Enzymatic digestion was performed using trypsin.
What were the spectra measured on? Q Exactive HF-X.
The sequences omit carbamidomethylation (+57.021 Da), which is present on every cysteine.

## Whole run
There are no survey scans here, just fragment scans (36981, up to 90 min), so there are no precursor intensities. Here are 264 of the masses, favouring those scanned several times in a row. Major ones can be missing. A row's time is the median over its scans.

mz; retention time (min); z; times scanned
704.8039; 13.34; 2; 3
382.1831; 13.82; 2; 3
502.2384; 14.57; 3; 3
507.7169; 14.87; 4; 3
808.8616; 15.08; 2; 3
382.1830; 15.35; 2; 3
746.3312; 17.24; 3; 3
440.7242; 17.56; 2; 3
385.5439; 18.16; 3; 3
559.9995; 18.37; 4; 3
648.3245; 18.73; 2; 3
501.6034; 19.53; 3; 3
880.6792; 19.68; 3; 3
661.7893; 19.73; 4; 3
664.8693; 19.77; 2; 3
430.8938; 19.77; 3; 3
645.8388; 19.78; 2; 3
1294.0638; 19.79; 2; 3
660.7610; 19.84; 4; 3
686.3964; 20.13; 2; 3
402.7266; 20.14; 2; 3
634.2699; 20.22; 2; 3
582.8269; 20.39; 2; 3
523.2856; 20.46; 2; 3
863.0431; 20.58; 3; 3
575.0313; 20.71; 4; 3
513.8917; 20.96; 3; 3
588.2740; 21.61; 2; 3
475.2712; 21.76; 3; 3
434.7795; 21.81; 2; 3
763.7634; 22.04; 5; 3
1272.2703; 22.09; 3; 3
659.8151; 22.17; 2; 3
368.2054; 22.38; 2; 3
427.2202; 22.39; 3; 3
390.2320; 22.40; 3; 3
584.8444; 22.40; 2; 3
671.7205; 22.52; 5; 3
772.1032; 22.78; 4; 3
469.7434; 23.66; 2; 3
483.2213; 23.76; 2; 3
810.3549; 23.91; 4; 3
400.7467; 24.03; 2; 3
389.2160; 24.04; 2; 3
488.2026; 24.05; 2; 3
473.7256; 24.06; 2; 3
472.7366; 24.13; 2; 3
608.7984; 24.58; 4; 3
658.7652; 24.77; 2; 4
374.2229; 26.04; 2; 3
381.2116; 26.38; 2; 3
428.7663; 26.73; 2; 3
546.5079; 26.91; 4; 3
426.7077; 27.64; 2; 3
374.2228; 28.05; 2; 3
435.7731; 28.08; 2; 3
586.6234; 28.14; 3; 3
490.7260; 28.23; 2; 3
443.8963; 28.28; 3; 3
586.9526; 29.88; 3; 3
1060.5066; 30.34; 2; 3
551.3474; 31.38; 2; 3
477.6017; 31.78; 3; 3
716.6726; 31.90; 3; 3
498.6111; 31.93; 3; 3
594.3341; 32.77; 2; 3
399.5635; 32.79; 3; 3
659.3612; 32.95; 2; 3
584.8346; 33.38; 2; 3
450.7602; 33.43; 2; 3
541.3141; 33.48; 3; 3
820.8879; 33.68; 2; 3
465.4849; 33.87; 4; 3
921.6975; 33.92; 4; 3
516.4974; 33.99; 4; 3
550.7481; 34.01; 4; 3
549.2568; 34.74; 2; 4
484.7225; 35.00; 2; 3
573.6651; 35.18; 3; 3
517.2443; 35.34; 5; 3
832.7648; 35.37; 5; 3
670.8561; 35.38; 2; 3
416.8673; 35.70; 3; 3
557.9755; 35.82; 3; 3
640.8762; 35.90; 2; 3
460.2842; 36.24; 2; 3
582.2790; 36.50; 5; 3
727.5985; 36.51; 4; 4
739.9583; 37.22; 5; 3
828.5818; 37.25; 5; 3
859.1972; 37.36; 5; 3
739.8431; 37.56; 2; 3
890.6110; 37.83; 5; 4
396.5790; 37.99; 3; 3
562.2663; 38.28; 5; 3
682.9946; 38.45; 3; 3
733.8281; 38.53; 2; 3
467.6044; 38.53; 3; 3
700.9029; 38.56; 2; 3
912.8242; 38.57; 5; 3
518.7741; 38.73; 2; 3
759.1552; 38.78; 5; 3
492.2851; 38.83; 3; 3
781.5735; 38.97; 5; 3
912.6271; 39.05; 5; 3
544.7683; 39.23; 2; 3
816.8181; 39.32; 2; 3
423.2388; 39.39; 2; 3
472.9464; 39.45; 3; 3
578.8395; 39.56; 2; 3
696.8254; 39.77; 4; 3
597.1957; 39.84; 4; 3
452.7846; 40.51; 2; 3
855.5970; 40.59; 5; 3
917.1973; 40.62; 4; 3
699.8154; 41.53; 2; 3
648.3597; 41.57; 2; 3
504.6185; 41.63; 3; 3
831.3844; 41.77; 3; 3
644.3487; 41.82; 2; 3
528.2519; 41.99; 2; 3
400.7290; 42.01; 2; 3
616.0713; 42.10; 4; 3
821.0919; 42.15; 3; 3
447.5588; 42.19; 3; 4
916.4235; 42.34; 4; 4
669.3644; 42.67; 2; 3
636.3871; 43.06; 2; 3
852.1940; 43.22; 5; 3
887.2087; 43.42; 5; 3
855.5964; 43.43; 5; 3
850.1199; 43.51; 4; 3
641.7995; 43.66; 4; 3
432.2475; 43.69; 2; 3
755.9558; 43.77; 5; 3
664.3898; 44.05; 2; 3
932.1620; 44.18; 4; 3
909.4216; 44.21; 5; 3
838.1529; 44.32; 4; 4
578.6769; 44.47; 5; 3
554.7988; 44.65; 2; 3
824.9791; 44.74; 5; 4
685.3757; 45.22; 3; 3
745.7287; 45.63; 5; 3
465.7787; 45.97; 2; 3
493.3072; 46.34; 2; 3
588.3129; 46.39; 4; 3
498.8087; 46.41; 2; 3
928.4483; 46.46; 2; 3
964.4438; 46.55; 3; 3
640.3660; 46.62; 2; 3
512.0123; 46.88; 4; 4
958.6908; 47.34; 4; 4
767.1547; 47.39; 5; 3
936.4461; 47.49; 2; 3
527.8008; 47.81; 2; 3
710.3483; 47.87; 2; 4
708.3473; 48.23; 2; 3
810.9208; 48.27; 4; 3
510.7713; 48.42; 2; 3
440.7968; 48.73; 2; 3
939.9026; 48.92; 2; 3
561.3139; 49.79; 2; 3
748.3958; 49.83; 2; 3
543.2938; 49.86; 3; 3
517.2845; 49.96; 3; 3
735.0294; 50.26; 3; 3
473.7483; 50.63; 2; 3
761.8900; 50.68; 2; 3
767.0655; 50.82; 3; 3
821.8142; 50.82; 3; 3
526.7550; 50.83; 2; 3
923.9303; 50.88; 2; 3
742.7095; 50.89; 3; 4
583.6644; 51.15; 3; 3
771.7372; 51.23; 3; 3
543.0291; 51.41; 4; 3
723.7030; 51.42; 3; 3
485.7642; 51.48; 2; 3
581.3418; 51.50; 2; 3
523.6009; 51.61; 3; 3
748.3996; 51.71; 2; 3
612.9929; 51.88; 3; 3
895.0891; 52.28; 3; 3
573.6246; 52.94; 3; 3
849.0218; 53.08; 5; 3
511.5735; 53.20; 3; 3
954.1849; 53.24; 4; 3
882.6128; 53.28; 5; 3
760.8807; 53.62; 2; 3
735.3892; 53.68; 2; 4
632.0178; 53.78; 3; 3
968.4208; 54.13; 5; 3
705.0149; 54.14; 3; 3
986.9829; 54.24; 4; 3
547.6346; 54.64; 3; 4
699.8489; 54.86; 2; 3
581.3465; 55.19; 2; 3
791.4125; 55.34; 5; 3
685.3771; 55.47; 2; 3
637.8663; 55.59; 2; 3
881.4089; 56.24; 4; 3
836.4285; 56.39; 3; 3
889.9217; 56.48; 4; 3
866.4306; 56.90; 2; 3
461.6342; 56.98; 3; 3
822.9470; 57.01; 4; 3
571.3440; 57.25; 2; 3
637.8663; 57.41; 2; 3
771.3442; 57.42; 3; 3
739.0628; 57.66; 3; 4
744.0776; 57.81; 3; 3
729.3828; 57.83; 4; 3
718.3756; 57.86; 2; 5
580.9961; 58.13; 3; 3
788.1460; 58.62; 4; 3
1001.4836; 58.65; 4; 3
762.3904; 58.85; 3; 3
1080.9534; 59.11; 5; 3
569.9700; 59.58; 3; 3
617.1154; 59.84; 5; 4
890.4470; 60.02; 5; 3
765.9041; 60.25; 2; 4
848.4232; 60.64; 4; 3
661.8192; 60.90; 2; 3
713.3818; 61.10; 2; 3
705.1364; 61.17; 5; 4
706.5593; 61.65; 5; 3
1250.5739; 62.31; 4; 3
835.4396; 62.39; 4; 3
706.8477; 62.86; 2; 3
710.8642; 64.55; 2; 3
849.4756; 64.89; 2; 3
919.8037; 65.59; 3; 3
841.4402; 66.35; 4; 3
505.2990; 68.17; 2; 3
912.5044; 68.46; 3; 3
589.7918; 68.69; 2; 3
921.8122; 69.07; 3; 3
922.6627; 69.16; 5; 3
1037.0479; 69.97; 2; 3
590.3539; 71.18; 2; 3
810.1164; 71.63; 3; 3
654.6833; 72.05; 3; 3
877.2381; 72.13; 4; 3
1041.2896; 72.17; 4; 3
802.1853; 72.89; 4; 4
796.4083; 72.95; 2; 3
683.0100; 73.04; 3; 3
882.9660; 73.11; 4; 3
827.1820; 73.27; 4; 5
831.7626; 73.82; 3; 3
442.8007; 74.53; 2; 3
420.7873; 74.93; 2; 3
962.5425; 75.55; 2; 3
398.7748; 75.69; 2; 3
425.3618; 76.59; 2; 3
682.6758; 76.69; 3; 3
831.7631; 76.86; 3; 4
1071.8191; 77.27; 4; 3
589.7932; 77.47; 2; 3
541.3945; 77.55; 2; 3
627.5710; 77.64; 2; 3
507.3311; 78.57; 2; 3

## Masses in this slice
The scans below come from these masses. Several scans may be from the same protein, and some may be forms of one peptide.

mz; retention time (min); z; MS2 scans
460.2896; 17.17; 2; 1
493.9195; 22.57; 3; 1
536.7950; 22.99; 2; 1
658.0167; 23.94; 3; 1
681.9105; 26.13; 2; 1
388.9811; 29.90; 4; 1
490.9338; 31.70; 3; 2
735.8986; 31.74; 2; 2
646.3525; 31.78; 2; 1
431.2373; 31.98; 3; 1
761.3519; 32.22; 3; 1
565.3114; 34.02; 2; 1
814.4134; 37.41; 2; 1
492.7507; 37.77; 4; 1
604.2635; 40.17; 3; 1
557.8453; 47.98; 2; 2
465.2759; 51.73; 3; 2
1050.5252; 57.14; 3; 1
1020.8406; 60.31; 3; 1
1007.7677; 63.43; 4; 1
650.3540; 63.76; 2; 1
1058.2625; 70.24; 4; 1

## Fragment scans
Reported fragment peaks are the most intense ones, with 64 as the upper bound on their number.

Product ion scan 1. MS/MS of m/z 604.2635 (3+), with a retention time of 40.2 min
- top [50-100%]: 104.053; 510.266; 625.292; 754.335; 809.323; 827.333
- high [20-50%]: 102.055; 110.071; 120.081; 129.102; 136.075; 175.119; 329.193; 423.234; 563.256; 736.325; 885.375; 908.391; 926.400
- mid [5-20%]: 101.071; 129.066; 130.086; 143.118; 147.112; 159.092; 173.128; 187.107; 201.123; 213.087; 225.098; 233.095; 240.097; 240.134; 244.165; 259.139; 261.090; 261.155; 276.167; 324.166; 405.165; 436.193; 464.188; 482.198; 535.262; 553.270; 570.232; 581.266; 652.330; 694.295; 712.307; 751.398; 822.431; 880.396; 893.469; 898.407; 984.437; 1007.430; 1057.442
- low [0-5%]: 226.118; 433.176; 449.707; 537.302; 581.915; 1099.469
Ranking:
1. EQSHVMDVMEDSFTR: 0.99
Peak annotations: immonium Q = 101.071 | a(1) = 102.055 | immonium M = 104.053 | immonium H = 110.071 | immonium F = 120.081 | y(1) = 175.119 | internal-SH = 225.098 | internal-ME-CO = 233.095 | b(2)-H2O = 240.097 | y(2)-NH3 = 259.139 | internal-ME = 261.090 | y(2) = 276.167 | internal-SHV = 324.166 | b(7)-H2O²⁺ = 405.165 | y(3) = 423.234 | b(4)-H2O = 464.188 | b(4) = 482.198 | y(4) = 510.266 | a(5) = 553.270 | b(5)-H2O = 563.256 | b(5) = 581.266 | y(5) = 625.292 | b(6)-H2O = 694.295 | b(6) = 712.307 | y(6)-H2O = 736.325 | y(6) = 754.335 | b(7)-H2O = 809.323 | b(7) = 827.333 | y(7) = 885.375 | a(8) = 898.407 | b(8)-H2O = 908.391 | b(8) = 926.400 | y(8) = 984.437 | b(9) = 1057.442 | y(9) = 1099.469

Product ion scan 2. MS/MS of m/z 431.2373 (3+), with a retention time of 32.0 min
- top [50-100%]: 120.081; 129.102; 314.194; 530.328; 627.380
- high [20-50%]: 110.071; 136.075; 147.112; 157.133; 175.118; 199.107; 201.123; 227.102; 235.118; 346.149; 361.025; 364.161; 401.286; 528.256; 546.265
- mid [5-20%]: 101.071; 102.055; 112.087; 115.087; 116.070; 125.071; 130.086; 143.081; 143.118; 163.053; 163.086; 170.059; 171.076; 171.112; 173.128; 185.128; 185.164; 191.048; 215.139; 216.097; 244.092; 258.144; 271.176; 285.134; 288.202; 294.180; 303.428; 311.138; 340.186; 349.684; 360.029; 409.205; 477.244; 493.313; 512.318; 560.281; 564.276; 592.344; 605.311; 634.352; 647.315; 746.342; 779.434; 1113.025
Ranking:
1. HPELSTPELLR: 0.99
Peak annotations: immonium E = 102.055 | immonium H = 110.071 | immonium R-NH3 = 112.087 | internal-TP-CO = 171.112 | internal-LS-CO = 173.128 | y(1) = 175.118 | internal-TP = 199.107 | internal-LS = 201.123 | internal-PE = 227.102 | b(2) = 235.118 | y(2)-NH3 = 271.176 | y(2) = 288.202 | y(5)²⁺ = 314.194 | internal-PEL = 340.186 | b(3)-H2O = 346.149 | b(3) = 364.161 | y(3) = 401.286 | b(4) = 477.244 | y(4)-H2O = 512.318 | y(4) = 530.328 | b(5)-H2O = 546.265 | b(5) = 564.276 | y(5) = 627.380 | b(6)-H2O = 647.315

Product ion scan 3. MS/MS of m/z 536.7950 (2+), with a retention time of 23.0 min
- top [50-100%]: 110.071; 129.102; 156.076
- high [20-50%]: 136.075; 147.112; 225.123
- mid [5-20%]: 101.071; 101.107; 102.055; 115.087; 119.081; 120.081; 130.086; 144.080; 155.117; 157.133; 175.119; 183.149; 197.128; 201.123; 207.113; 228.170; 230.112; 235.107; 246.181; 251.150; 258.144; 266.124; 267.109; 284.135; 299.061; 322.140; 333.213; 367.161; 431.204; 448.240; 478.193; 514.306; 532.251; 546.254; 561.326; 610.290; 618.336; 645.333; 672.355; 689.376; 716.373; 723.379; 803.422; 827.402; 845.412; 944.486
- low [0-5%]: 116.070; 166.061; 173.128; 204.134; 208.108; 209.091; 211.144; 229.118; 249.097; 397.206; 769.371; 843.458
Ranking:
1. KVEALTFQH: 0.99
Peak annotations: immonium Q = 101.071 | a(1) = 101.107 | immonium E = 102.055 | immonium H = 110.071 | immonium F = 120.081 | y(1) = 156.076 | b(2)-NH3 = 211.144 | b(2) = 228.170 | y(2)-H2O = 266.124 | y(2)-NH3 = 267.109 | y(2) = 284.135 | y(3) = 431.204 | y(4) = 532.251 | y(5) = 645.333 | y(6) = 716.373 | y(7)-H2O = 827.402 | y(7) = 845.412 | y(8) = 944.486

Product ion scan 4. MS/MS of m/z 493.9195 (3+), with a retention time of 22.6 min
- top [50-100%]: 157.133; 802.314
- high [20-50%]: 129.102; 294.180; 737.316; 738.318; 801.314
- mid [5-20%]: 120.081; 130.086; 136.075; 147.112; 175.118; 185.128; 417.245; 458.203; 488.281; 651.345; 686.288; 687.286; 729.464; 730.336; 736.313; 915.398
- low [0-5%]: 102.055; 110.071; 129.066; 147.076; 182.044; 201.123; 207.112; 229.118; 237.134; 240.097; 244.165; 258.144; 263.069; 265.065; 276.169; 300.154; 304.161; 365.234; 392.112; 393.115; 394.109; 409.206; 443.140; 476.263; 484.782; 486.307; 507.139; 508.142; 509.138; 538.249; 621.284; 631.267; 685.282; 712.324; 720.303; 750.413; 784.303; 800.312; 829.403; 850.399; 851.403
Ranking:
1. VDKNTGDVYALER: 0.90
Peak annotations: immonium E = 102.055 | immonium Y = 136.075 | y(1) = 175.118 | y(2) = 304.161 | y(3) = 417.245 | y(4) = 488.281 | y(5) = 651.345 | b(7)-H2O = 712.324 | b(7) = 730.336 | y(6) = 750.413 | b(8) = 829.403
Probably co-isolated: ALDM[+15.9949]EDFK (2+), giving y(1) = 147.112 | b(2) = 185.128 | y(2) = 294.180 | b(3) = 300.154 | y(3) = 409.206 | y(4) = 538.249 | y(5) = 685.282 | y(6) = 800.312

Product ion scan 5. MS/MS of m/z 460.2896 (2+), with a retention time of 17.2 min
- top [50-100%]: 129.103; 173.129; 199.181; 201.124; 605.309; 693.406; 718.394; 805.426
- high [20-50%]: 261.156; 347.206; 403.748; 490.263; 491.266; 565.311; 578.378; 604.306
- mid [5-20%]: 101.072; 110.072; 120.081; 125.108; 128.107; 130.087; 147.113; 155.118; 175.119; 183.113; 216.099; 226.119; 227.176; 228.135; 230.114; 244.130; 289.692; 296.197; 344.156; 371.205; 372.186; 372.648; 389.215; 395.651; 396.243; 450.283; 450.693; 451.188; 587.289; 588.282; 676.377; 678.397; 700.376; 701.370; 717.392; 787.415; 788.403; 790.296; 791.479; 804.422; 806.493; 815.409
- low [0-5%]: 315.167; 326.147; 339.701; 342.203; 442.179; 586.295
Ranking:
1. LLDKFRK: 0.95
Peak annotations: immonium F = 120.081 | y(1)-H2O = 129.103 | y(1)-NH3 = 130.087 | y(1) = 147.113 | a(2) = 199.181 | b(2) = 227.176 | y(4)²⁺ = 289.692 | b(3) = 342.203 | y(5)²⁺ = 347.206 | y(6)²⁺ = 403.748 | y(3) = 450.283 | y(4) = 578.378 | y(5)-NH3 = 676.377 | y(5) = 693.406 | y(6) = 806.493

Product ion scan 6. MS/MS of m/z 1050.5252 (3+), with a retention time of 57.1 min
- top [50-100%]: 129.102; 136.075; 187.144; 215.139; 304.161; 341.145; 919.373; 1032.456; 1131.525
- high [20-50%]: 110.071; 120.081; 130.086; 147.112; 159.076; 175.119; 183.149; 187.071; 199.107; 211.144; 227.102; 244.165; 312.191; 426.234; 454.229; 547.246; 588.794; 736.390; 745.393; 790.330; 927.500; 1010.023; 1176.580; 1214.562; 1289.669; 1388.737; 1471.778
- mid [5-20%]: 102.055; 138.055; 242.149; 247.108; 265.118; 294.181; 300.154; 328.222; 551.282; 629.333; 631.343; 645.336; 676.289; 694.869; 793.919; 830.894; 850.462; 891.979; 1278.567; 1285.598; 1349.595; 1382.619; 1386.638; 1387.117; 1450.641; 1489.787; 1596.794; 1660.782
Ranking:
1. TILQMSLDHHIVTPLTAM[+15.9949]VIENEAGDER: 0.99
Peak annotations: immonium E = 102.055 | immonium H = 110.071 | y(1) = 175.119 | internal-PL-CO = 183.149 | a(2) = 187.144 | internal-TP = 199.107 | internal-PL = 211.144 | b(2) = 215.139 | internal-LQ = 242.149 | y(5)-H2O²⁺ = 265.118 | internal-TPL-H2O = 294.181 | y(2) = 304.161 | internal-TPL = 312.191 | b(3) = 328.222 | y(5) = 547.246 | b(10)²⁺ = 588.794 | internal-PLTAM[+15.9949]V = 629.333 | b(11)²⁺ = 645.336 | y(6) = 676.289 | b(12)²⁺ = 694.869 | b(13)-H2O²⁺ = 736.390 | b(13)²⁺ = 745.393 | y(7) = 790.330 | b(14)²⁺ = 793.919 | y(15)²⁺ = 830.894 | b(15)²⁺ = 850.462 | b(16)-H2O²⁺ = 891.979 | y(8) = 919.373 | b(17)-H2O²⁺ = 927.500 | b(18)²⁺ = 1010.023 | y(9) = 1032.456 | y(10) = 1131.525 | b(10) = 1176.580 | y(11)-CH4SO = 1214.562 | y(11) = 1278.567 | y(12)-CH4SO = 1285.598 | b(11) = 1289.669 | y(12) = 1349.595 | y(13)-CH4SO = 1386.638 | b(12) = 1388.737 | y(13) = 1450.641 | b(13)-H2O = 1471.778 | b(13) = 1489.787 | y(15) = 1660.782

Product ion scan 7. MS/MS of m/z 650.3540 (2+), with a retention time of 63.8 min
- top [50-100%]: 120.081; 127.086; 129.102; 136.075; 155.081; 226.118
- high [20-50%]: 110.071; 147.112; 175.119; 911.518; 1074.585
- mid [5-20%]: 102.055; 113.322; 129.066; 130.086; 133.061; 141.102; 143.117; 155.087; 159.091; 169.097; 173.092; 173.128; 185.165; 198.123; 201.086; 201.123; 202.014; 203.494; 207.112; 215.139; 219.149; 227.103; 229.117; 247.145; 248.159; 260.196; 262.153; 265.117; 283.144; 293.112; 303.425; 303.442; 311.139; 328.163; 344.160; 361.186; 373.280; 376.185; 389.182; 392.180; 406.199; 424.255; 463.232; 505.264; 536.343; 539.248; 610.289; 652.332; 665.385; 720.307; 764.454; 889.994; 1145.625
Ranking:
1. GPAYFVEYLIK: 0.99
Peak annotations: immonium E = 102.055 | immonium F = 120.081 | a(2) = 127.086 | y(1)-H2O = 129.102 | y(1)-NH3 = 130.086 | immonium Y = 136.075 | internal-PA-CO = 141.102 | y(1) = 147.112 | b(2) = 155.081 | internal-PA = 169.097 | a(3) = 198.123 | internal-VE-CO = 201.123 | internal-FV-CO = 219.149 | b(3) = 226.118 | internal-VE = 229.117 | internal-FV = 247.145 | y(2) = 260.196 | internal-EY-CO = 265.117 | internal-YF-CO = 283.144 | internal-EY = 293.112 | internal-YF = 311.139 | a(4) = 361.186 | y(3) = 373.280 | internal-FVE = 376.185 | b(4) = 389.182 | internal-VEY = 392.180 | internal-EYL = 406.199 | internal-VEYL = 505.264 | y(4) = 536.343 | internal-YFVE = 539.248 | y(5) = 665.385 | y(6) = 764.454 | y(7) = 911.518 | y(8) = 1074.585 | y(9) = 1145.625

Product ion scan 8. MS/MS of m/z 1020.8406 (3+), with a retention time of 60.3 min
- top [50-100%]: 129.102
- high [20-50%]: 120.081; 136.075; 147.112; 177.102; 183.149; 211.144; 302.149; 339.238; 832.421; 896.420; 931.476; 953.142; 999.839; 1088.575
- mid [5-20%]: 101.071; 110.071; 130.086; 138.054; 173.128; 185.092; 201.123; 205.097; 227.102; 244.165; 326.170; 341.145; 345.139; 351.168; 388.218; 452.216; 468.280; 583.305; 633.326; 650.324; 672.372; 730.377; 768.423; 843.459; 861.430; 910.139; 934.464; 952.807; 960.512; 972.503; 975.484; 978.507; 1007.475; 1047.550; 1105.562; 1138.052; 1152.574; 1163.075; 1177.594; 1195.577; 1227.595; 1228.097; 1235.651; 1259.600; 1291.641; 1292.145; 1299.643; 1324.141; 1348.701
Ranking:
1. GFPIKEDFLEQSEQLFGAKPM[+15.9949]SLTGM[+15.9949]K: 0.90
Peak annotations: immonium Q = 101.071 | immonium F = 120.081 | y(1)-H2O = 129.102 | y(1)-NH3 = 130.086 | y(1) = 147.112 | a(2) = 177.102 | b(2) = 205.097 | b(3) = 302.149 | internal-PIK = 339.238 | internal-EQS = 345.139 | y(3) = 351.168 | y(4)-CH4SO = 388.218 | y(4) = 452.216 | internal-PIKE = 468.280 | internal-PIKED = 583.305 | y(12)²⁺ = 650.324 | b(6) = 672.372 | internal-PIKEDF = 730.377 | y(8)-CH4SO = 832.421 | y(8) = 896.420 | b(8) = 934.464 | y(25)³⁺ = 952.807 | y(25)³⁺ isotope = 953.142 | y(9)-CH4SO = 960.512 | y(18)-CH4SO²⁺ = 975.484 | y(18)²⁺ = 1007.475 | b(9) = 1047.550 | y(11)-CH4SO = 1088.575 | y(11) = 1152.574 | y(22)-CH4SO²⁺ = 1227.595 | y(22)-CH4SO²⁺ isotope = 1228.097 | y(12)-CH4SO = 1235.651 | y(22)²⁺ = 1259.600 | y(12) = 1299.643

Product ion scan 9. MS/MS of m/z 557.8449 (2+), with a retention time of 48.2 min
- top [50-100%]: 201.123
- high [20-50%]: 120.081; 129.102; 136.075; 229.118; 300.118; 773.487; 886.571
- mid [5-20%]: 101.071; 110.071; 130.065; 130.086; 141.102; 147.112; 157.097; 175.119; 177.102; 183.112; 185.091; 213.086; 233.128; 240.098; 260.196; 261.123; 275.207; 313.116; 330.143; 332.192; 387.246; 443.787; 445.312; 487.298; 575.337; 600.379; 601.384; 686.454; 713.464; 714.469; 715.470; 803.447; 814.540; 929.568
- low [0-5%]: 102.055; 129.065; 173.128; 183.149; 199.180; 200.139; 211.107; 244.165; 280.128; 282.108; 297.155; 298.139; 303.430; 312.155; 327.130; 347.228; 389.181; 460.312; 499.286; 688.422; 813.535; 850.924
Ranking:
1. DILSQLGIKK: 0.99
Peak annotations: immonium Q = 101.071 | y(1)-H2O = 129.102 | y(1)-NH3 = 130.086 | y(1) = 147.112 | a(2) = 201.123 | b(2)-H2O = 211.107 | b(2) = 229.118 | y(2) = 275.207 | y(7)²⁺ = 387.246 | y(8)²⁺ = 443.787 | y(4) = 445.312 | y(6) = 686.454 | y(7) = 773.487 | y(8) = 886.571

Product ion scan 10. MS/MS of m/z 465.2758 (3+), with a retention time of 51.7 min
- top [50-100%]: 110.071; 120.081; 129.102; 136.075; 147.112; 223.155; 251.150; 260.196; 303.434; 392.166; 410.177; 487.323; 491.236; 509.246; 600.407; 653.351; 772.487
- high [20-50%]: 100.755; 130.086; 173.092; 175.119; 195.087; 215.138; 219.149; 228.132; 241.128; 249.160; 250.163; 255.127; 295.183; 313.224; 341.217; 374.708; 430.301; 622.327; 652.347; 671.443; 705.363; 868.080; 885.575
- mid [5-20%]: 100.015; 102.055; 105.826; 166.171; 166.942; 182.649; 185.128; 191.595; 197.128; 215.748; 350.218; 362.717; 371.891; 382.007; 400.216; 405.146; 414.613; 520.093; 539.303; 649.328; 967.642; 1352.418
Ranking:
1. HGNTVLTALGGILK: 0.99
Peak annotations: immonium H = 110.071 | y(1)-H2O = 129.102 | y(1)-NH3 = 130.086 | y(1) = 147.112 | internal-TA = 173.092 | internal-AL = 185.128 | b(2) = 195.087 | internal-LT-H2O = 197.128 | internal-LT = 215.138 | internal-LGG = 228.132 | b(5)²⁺ = 255.127 | y(2) = 260.196 | internal-LGGI = 341.217 | b(4)-H2O = 392.166 | b(4) = 410.177 | y(4) = 430.301 | y(5) = 487.323 | b(5)-H2O = 491.236 | b(5) = 509.246 | y(6) = 600.407 | b(6) = 622.327 | y(7) = 671.443 | b(7)-H2O = 705.363 | y(8) = 772.487 | y(9) = 885.575

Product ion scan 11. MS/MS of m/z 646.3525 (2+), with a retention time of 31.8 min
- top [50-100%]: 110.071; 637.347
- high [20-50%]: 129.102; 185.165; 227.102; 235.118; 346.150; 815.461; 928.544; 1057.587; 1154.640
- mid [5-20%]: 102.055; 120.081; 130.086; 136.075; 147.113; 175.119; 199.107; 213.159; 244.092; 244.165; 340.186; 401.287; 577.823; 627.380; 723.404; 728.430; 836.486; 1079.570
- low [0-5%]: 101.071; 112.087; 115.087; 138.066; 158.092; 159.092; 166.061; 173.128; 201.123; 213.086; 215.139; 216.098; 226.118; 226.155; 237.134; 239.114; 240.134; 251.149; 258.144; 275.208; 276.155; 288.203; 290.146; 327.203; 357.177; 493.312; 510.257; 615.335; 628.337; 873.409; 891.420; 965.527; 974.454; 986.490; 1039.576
The same neutral mass as scan 2, in a different charge state and at about the same time. The peaks in common include that scan's b(2), y(1), y(2), y(3) and y(5).
Ranking:
1. HPELSTPELLR: 0.99
Peak annotations: immonium E = 102.055 | immonium H = 110.071 | immonium R-NH3 = 112.087 | y(1)-NH3 = 158.092 | internal-LS-CO = 173.128 | y(1) = 175.119 | internal-TP = 199.107 | internal-LS = 201.123 | internal-PE = 227.102 | b(2) = 235.118 | y(2) = 288.203 | internal-PEL = 340.186 | b(3)-H2O = 346.150 | y(3) = 401.287 | y(10)²⁺ = 577.823 | y(5) = 627.380 | precursor-H2O²⁺ = 637.347 | y(6) = 728.430 | y(7) = 815.461 | b(8)-H2O = 873.409 | b(8) = 891.420 | y(8) = 928.544 | b(9)-H2O = 986.490 | y(9)-H2O = 1039.576 | y(9) = 1057.587 | y(10) = 1154.640

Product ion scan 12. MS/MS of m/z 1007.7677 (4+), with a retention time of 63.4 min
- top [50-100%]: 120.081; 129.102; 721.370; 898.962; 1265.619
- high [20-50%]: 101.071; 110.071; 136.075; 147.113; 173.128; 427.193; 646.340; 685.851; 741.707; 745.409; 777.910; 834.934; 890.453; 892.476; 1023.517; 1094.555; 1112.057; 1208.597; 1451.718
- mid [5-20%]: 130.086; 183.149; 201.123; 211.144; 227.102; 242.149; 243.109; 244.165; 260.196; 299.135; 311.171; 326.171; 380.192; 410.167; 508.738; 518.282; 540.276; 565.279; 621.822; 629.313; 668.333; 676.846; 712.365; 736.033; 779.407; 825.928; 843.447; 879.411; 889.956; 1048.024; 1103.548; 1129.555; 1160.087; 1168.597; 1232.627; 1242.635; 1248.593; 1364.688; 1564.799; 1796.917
Ranking:
1. EIHHSFQHLLQALNQPSNQLQLSVGNAMFVQEELK: 0.98
Peak annotations: immonium Q = 101.071 | immonium H = 110.071 | immonium F = 120.081 | y(1)-H2O = 129.102 | y(1)-NH3 = 130.086 | y(1) = 147.113 | internal-LS-CO = 173.128 | internal-LS = 201.123 | internal-LQ = 242.149 | internal-NQ = 243.109 | y(2) = 260.196 | internal-PSN = 299.135 | b(3) = 380.192 | internal-NQPS = 427.193 | b(8)²⁺ = 508.738 | y(4) = 518.282 | internal-PSNQL = 540.276 | b(9)²⁺ = 565.279 | b(10)²⁺ = 621.822 | y(5)-NH3 = 629.313 | y(5) = 646.340 | internal-PSNQLQ = 668.333 | b(11)-H2O²⁺ = 676.846 | b(11)²⁺ = 685.851 | b(12)-H2O²⁺ = 712.365 | b(12)²⁺ = 721.370 | b(19)³⁺ = 741.707 | y(6) = 745.409 | b(13)²⁺ = 777.910 | b(20)³⁺ = 779.407 | b(14)-H2O²⁺ = 825.928 | b(14)²⁺ = 834.934 | b(7) = 879.411 | b(15)-H2O²⁺ = 889.956 | b(15)-NH3²⁺ = 890.453 | y(7) = 892.476 | b(15)²⁺ = 898.962 | y(8) = 1023.517 | b(18)²⁺ = 1048.024 | y(9) = 1094.555 | b(19)-NH3²⁺ = 1103.548 | b(19)²⁺ = 1112.057 | b(9) = 1129.555 | b(20)-NH3²⁺ = 1160.087 | b(20)²⁺ = 1168.597 | y(10) = 1208.597 | b(21)²⁺ = 1232.627 | b(10) = 1242.635 | y(11)-NH3 = 1248.593 | y(11) = 1265.619 | y(12) = 1364.688 | y(13) = 1451.718 | y(14) = 1564.799 | b(15) = 1796.917

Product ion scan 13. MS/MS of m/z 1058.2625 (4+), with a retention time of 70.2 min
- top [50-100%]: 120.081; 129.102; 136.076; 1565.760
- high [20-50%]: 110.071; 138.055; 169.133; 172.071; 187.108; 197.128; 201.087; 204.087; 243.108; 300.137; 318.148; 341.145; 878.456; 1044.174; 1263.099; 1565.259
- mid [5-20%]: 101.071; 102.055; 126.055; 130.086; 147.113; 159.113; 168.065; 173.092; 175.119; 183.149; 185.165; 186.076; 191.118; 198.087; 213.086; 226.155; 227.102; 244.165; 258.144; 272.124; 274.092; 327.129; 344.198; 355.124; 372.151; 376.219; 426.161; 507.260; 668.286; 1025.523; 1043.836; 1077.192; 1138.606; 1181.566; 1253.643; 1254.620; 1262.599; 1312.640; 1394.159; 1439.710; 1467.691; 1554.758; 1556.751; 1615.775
Ranking:
1. GNAEAELMSVVPVFYVYHYLEAGHNWDIFSTNSLTQK: 0.90
Peak annotations: immonium Q = 101.071 | immonium E = 102.055 | immonium H = 110.071 | immonium F = 120.081 | y(1)-H2O = 129.102 | y(1)-NH3 = 130.086 | immonium Y = 136.076 | y(1) = 147.113 | b(2) = 172.071 | b(3) = 243.108 | y(2)-NH3 = 258.144 | internal-AEA = 272.124 | internal-MSV-H2O = 300.137 | internal-MSV = 318.148 | internal-PVF = 344.198 | b(4)-NH3 = 355.124 | b(4) = 372.151 | y(3) = 376.219 | b(5)-NH3 = 426.161 | internal-PVFY = 507.260 | b(7)-NH3 = 668.286 | y(8) = 878.456 | y(9) = 1025.523 | y(26)³⁺ = 1043.836 | y(26)³⁺ isotope = 1044.174 | y(10) = 1138.606 | y(11) = 1253.643 | y(21)²⁺ = 1262.599 | y(21)²⁺ isotope = 1263.099 | y(12) = 1439.710 | y(26)-NH3²⁺ = 1556.751 | y(26)²⁺ = 1565.259 | y(26)²⁺ isotope = 1565.760

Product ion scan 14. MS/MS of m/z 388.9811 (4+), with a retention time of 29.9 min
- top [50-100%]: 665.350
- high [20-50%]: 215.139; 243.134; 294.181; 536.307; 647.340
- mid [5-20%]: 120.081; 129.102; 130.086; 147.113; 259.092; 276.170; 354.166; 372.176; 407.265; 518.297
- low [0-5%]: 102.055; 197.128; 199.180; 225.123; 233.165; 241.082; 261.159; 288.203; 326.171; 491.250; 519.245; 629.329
Ranking:
1. TLAKKGNIPVGYYK isolated at M+1: 0.30
Peak annotations: y(1)-H2O = 129.102 | y(1)-NH3 = 130.086 | y(1) = 147.113 | b(2)-H2O = 197.128 | b(2) = 215.139 | y(5) = 629.329

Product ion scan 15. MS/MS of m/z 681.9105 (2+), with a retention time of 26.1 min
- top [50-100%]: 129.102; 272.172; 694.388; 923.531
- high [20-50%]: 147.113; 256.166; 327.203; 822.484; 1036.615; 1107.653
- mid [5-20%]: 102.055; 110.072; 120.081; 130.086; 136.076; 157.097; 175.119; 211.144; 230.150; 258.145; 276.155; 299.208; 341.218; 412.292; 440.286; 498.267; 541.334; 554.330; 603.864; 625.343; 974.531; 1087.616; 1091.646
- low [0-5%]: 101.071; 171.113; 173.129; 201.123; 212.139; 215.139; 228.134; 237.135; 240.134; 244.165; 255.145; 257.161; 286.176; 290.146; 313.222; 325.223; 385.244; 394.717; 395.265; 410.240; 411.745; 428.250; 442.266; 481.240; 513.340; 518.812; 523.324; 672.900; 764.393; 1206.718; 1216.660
Ranking:
1. GVVALTKPVPEPR: 0.99
Peak annotations: immonium E = 102.055 | a(2) = 129.102 | b(2) = 157.097 | internal-VA = 171.113 | y(1) = 175.119 | internal-TK-H2O = 212.139 | internal-LT = 215.139 | internal-TK = 230.150 | y(2)-NH3 = 255.145 | b(3) = 256.166 | y(2) = 272.172 | internal-ALT = 286.176 | a(4) = 299.208 | internal-KPV = 325.223 | b(4) = 327.203 | internal-VALT = 385.244 | y(7)²⁺ = 411.745 | a(5) = 412.292 | b(5) = 440.286 | y(4)-NH3 = 481.240 | y(4) = 498.267 | a(6) = 513.340 | y(9)²⁺ = 518.812 | b(6)-H2O = 523.324 | b(6) = 541.334 | y(10)²⁺ = 554.330 | y(11)²⁺ = 603.864 | precursor-H2O²⁺ = 672.900 | y(6) = 694.388 | y(7) = 822.484 | y(8) = 923.531 | y(9) = 1036.615 | b(11) = 1091.646 | y(10) = 1107.653 | y(11) = 1206.718

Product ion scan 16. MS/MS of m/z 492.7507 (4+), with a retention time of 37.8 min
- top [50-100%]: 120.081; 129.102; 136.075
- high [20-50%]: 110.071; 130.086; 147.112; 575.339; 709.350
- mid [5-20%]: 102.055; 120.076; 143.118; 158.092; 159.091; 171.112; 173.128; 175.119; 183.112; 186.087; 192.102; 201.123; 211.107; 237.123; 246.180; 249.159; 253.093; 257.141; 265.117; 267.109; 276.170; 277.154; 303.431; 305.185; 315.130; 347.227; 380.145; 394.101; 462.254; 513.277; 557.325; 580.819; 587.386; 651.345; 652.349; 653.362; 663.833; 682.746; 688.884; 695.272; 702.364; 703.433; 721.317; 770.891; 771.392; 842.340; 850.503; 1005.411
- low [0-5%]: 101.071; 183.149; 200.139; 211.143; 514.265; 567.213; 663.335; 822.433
Ranking:
1. LNAEHDGAFYFKIDTVK: 0.99
Peak annotations: immonium E = 102.055 | immonium H = 110.071 | immonium F = 120.081 | y(1)-H2O = 129.102 | y(1)-NH3 = 130.086 | immonium Y = 136.075 | y(1) = 147.112 | internal-NA-CO = 158.092 | internal-TV-CO = 173.128 | internal-TV-H2O = 183.112 | internal-NA = 186.087 | a(2) = 200.139 | internal-TV = 201.123 | b(2)-NH3 = 211.107 | y(2) = 246.180 | internal-HD = 253.093 | internal-EH = 267.109 | internal-FK = 276.170 | internal-NAE = 315.130 | y(3) = 347.227 | y(4) = 462.254 | y(13)³⁺ = 514.265 | y(5)-H2O = 557.325 | y(5) = 575.339 | y(9)²⁺ = 580.819 | y(12)²⁺ = 702.364 | y(6) = 703.433 | y(13)²⁺ = 770.891 | y(13)²⁺ isotope = 771.392 | y(7) = 850.503

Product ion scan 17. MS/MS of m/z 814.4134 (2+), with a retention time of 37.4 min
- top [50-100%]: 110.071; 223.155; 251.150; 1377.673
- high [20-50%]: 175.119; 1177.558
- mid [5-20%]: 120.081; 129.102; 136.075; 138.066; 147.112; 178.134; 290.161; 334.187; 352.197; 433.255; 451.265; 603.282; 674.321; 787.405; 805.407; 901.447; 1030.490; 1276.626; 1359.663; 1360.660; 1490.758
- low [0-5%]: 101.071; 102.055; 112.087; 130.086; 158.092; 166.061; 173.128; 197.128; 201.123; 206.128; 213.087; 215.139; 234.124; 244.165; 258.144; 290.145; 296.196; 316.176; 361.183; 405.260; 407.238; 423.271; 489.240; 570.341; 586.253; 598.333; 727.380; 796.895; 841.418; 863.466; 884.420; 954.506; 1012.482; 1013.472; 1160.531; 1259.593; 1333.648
Ranking:
1. HLTVFENLANQADR: 0.99
Peak annotations: immonium Q = 101.071 | immonium E = 102.055 | immonium H = 110.071 | immonium R-NH3 = 112.087 | immonium F = 120.081 | y(1)-NH3 = 158.092 | internal-TV-CO = 173.128 | y(1) = 175.119 | internal-LT-H2O = 197.128 | internal-TV = 201.123 | internal-LT = 215.139 | a(2) = 223.155 | b(2) = 251.150 | y(2) = 290.145 | b(3)-H2O = 334.187 | b(3) = 352.197 | y(3) = 361.183 | a(4) = 423.271 | b(4)-H2O = 433.255 | b(4) = 451.265 | y(4) = 489.240 | a(5) = 570.341 | y(5)-NH3 = 586.253 | b(5) = 598.333 | y(5) = 603.282 | y(6) = 674.321 | b(6) = 727.380 | y(7) = 787.405 | precursor-H2O²⁺ = 805.407 | b(7) = 841.418 | y(8)-NH3 = 884.420 | y(8) = 901.447 | b(8) = 954.506 | y(9)-H2O = 1012.482 | y(9)-NH3 = 1013.472 | y(9) = 1030.490 | y(10)-NH3 = 1160.531 | y(10) = 1177.558 | y(11)-NH3 = 1259.593 | y(11) = 1276.626 | y(12)-H2O = 1359.663 | y(12)-H2O isotope = 1360.660 | y(12) = 1377.673 | y(13) = 1490.758

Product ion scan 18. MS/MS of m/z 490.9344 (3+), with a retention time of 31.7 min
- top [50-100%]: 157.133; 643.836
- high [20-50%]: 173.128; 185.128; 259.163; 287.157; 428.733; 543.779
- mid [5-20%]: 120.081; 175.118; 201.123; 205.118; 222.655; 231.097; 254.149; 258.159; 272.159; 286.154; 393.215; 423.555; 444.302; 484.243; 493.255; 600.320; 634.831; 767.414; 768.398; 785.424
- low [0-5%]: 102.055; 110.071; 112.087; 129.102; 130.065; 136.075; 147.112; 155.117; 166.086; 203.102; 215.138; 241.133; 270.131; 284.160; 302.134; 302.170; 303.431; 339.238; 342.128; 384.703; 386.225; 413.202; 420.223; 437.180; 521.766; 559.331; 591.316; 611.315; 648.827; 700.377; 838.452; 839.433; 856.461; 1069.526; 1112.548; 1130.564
Ranking:
1. ALSLTEAPEDLRR: 0.99
Peak annotations: immonium E = 102.055 | immonium R-NH3 = 112.087 | a(2) = 157.133 | internal-LS-CO = 173.128 | y(1) = 175.118 | b(2) = 185.128 | internal-LS = 201.123 | internal-TE-CO = 203.102 | internal-LT = 215.138 | y(3)²⁺ = 222.655 | internal-TE = 231.097 | b(3)-H2O = 254.149 | b(3) = 272.159 | internal-SLT-H2O = 284.160 | internal-TEA = 302.134 | internal-SLT = 302.170 | internal-PED = 342.128 | y(6)-NH3²⁺ = 384.703 | y(6)²⁺ = 393.215 | y(7)-NH3²⁺ = 420.223 | y(7)²⁺ = 428.733 | y(3) = 444.302 | y(8)²⁺ = 493.255 | y(9)²⁺ = 543.779 | y(4) = 559.331 | y(10)-H2O²⁺ = 591.316 | y(10)²⁺ = 600.320 | internal-PEDLR = 611.315 | y(11)-H2O²⁺ = 634.831 | y(11)²⁺ = 643.836 | y(12)²⁺ = 700.377 | y(6)-H2O = 767.414 | y(6)-NH3 = 768.398 | y(6) = 785.424 | y(7)-H2O = 838.452 | y(7)-NH3 = 839.433 | y(7) = 856.461 | y(9)-NH3 = 1069.526

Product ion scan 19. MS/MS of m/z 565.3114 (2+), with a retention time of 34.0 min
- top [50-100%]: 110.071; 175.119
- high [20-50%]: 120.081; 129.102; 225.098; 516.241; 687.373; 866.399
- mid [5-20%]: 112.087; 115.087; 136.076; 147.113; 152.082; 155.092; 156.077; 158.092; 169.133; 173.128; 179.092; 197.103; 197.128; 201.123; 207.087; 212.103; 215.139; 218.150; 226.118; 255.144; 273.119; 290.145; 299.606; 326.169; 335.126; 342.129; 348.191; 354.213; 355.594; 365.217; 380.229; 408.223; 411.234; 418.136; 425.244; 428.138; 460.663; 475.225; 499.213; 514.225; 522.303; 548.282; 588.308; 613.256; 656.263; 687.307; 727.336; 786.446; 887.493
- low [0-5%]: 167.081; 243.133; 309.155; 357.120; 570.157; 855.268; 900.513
Ranking:
1. ELTVVLGQDR: 0.99
Peak annotations: immonium R-NH3 = 112.087 | y(1)-NH3 = 158.092 | y(1) = 175.119 | a(2) = 215.139 | b(2) = 243.133 | y(2)-NH3 = 273.119 | y(2) = 290.145 | b(3)-H2O = 326.169 | y(4) = 475.225 | y(5) = 588.308 | y(6) = 687.373 | y(7) = 786.446 | y(8) = 887.493

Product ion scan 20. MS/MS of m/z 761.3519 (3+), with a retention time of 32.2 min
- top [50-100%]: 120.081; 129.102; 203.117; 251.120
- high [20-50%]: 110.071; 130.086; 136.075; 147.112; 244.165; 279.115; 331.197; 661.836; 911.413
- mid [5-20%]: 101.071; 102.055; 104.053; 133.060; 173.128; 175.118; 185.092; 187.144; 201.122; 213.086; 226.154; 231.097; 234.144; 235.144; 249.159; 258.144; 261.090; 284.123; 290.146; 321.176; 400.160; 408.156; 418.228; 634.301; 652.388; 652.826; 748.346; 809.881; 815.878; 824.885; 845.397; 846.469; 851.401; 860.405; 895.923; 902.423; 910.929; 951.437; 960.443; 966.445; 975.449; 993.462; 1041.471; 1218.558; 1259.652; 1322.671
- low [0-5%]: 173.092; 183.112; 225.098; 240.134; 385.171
Ranking:
1. FMETATESLAK[+162.0528]YNSESPSK: 0.75
Peak annotations: immonium E = 102.055 | immonium M = 104.053 | immonium F = 120.081 | y(1)-H2O = 129.102 | y(1)-NH3 = 130.086 | immonium Y = 136.075 | y(1) = 147.112 | internal-TA = 173.092 | internal-SL-CO = 173.128 | internal-SL-H2O = 183.112 | internal-SP = 185.092 | internal-SL = 201.122 | internal-ET-H2O = 213.086 | internal-ET = 231.097 | y(2) = 234.144 | a(2) = 251.120 | internal-ME = 261.090 | b(2) = 279.115 | y(3) = 331.197 | b(3) = 408.156 | y(4) = 418.228 | y(6) = 634.301 | y(7) = 748.346 | y(8) = 911.413 | y(17)-H2O²⁺ = 993.462

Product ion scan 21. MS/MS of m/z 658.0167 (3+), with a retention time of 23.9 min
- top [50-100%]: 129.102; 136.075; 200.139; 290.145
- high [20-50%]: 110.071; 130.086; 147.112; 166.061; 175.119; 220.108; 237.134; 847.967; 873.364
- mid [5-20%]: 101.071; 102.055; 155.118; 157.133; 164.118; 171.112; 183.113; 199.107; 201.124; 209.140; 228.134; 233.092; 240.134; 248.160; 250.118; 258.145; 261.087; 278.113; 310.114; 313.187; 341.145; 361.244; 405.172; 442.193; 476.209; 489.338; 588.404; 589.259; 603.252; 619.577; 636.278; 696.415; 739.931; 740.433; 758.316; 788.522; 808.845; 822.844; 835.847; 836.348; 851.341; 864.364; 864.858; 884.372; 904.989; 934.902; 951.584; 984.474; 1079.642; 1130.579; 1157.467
Ranking:
1. YNSESPSKQYSLVKITK: 0.99
Peak annotations: immonium Q = 101.071 | immonium E = 102.055 | y(1)-H2O = 129.102 | y(1)-NH3 = 130.086 | immonium Y = 136.075 | y(1) = 147.112 | y(2) = 248.160 | a(2) = 250.118 | b(2)-NH3 = 261.087 | b(2) = 278.113 | internal-PSK = 313.187 | y(3) = 361.244 | y(4) = 489.338 | y(5) = 588.404 | b(11)²⁺ = 636.278 | y(12)²⁺ = 696.415 | y(13)²⁺ = 739.931 | y(13)²⁺ isotope = 740.433 | y(7) = 788.522 | y(15)²⁺ = 847.967 | y(16)²⁺ = 904.989 | y(8) = 951.584 | y(9) = 1079.642

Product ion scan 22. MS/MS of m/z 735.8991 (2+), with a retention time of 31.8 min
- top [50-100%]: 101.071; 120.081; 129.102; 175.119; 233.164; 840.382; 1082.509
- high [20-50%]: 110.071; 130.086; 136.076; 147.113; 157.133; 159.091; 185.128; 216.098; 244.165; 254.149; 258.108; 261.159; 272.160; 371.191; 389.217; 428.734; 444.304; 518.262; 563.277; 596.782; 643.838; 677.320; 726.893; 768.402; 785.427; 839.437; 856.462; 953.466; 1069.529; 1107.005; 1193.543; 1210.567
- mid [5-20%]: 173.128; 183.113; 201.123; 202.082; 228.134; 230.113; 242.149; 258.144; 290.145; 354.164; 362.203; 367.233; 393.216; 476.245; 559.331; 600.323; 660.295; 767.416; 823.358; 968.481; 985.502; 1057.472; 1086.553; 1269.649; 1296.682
Same neutral mass as scan 18, at another charge and at about the same time. Recurring here: that scan's y(3), y(4), y(6), y(6)²⁺, y(7), y(7)²⁺, y(10)²⁺ and y(11)²⁺.
Ranking:
1. ALSLTEAPEDLRR: 0.99
Peak annotations: a(2) = 157.133 | y(1) = 175.119 | b(2) = 185.128 | a(3) = 244.165 | b(3)-H2O = 254.149 | b(3) = 272.160 | b(4)-H2O = 367.233 | y(6)²⁺ = 393.216 | y(7)²⁺ = 428.734 | y(3) = 444.304 | y(4) = 559.331 | y(10)²⁺ = 600.323 | y(11)²⁺ = 643.838 | precursor-H2O²⁺ = 726.893 | y(6)-H2O = 767.416 | y(6)-NH3 = 768.402 | y(6) = 785.427 | y(7)-NH3 = 839.437 | y(7) = 856.462 | y(8)-NH3 = 968.481 | y(8) = 985.502 | y(9)-NH3 = 1069.529 | y(9) = 1086.553 | y(11)-NH3 = 1269.649 | b(12) = 1296.682

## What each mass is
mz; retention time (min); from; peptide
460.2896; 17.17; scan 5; LLDKFRK
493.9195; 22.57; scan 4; VDKNTGDVYALER
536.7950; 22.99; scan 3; KVEALTFQH
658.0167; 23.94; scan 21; YNSESPSKQYSLVKITK
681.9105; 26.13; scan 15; GVVALTKPVPEPR
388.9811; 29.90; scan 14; TLAKKGNIPVGYYK isolated at M+1 (only a guess)
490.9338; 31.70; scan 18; ALSLTEAPEDLRR
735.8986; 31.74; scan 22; ALSLTEAPEDLRR
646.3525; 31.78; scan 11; HPELSTPELLR
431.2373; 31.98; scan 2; HPELSTPELLR
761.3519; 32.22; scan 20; FMETATESLAK[+162.0528]YNSESPSK (uncertain)
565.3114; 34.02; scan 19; ELTVVLGQDR
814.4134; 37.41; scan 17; HLTVFENLANQADR
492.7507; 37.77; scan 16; LNAEHDGAFYFKIDTVK
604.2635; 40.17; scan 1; EQSHVMDVMEDSFTR
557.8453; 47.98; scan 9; DILSQLGIKK
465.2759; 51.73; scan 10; HGNTVLTALGGILK
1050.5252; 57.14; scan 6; TILQMSLDHHIVTPLTAM[+15.9949]VIENEAGDER
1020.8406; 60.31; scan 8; GFPIKEDFLEQSEQLFGAKPM[+15.9949]SLTGM[+15.9949]K
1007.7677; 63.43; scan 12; EIHHSFQHLLQALNQPSNQLQLSVGNAMFVQEELK
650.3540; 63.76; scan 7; GPAYFVEYLIK
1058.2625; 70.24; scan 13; GNAEAELMSVVPVFYVYHYLEAGHNWDIFSTNSLTQK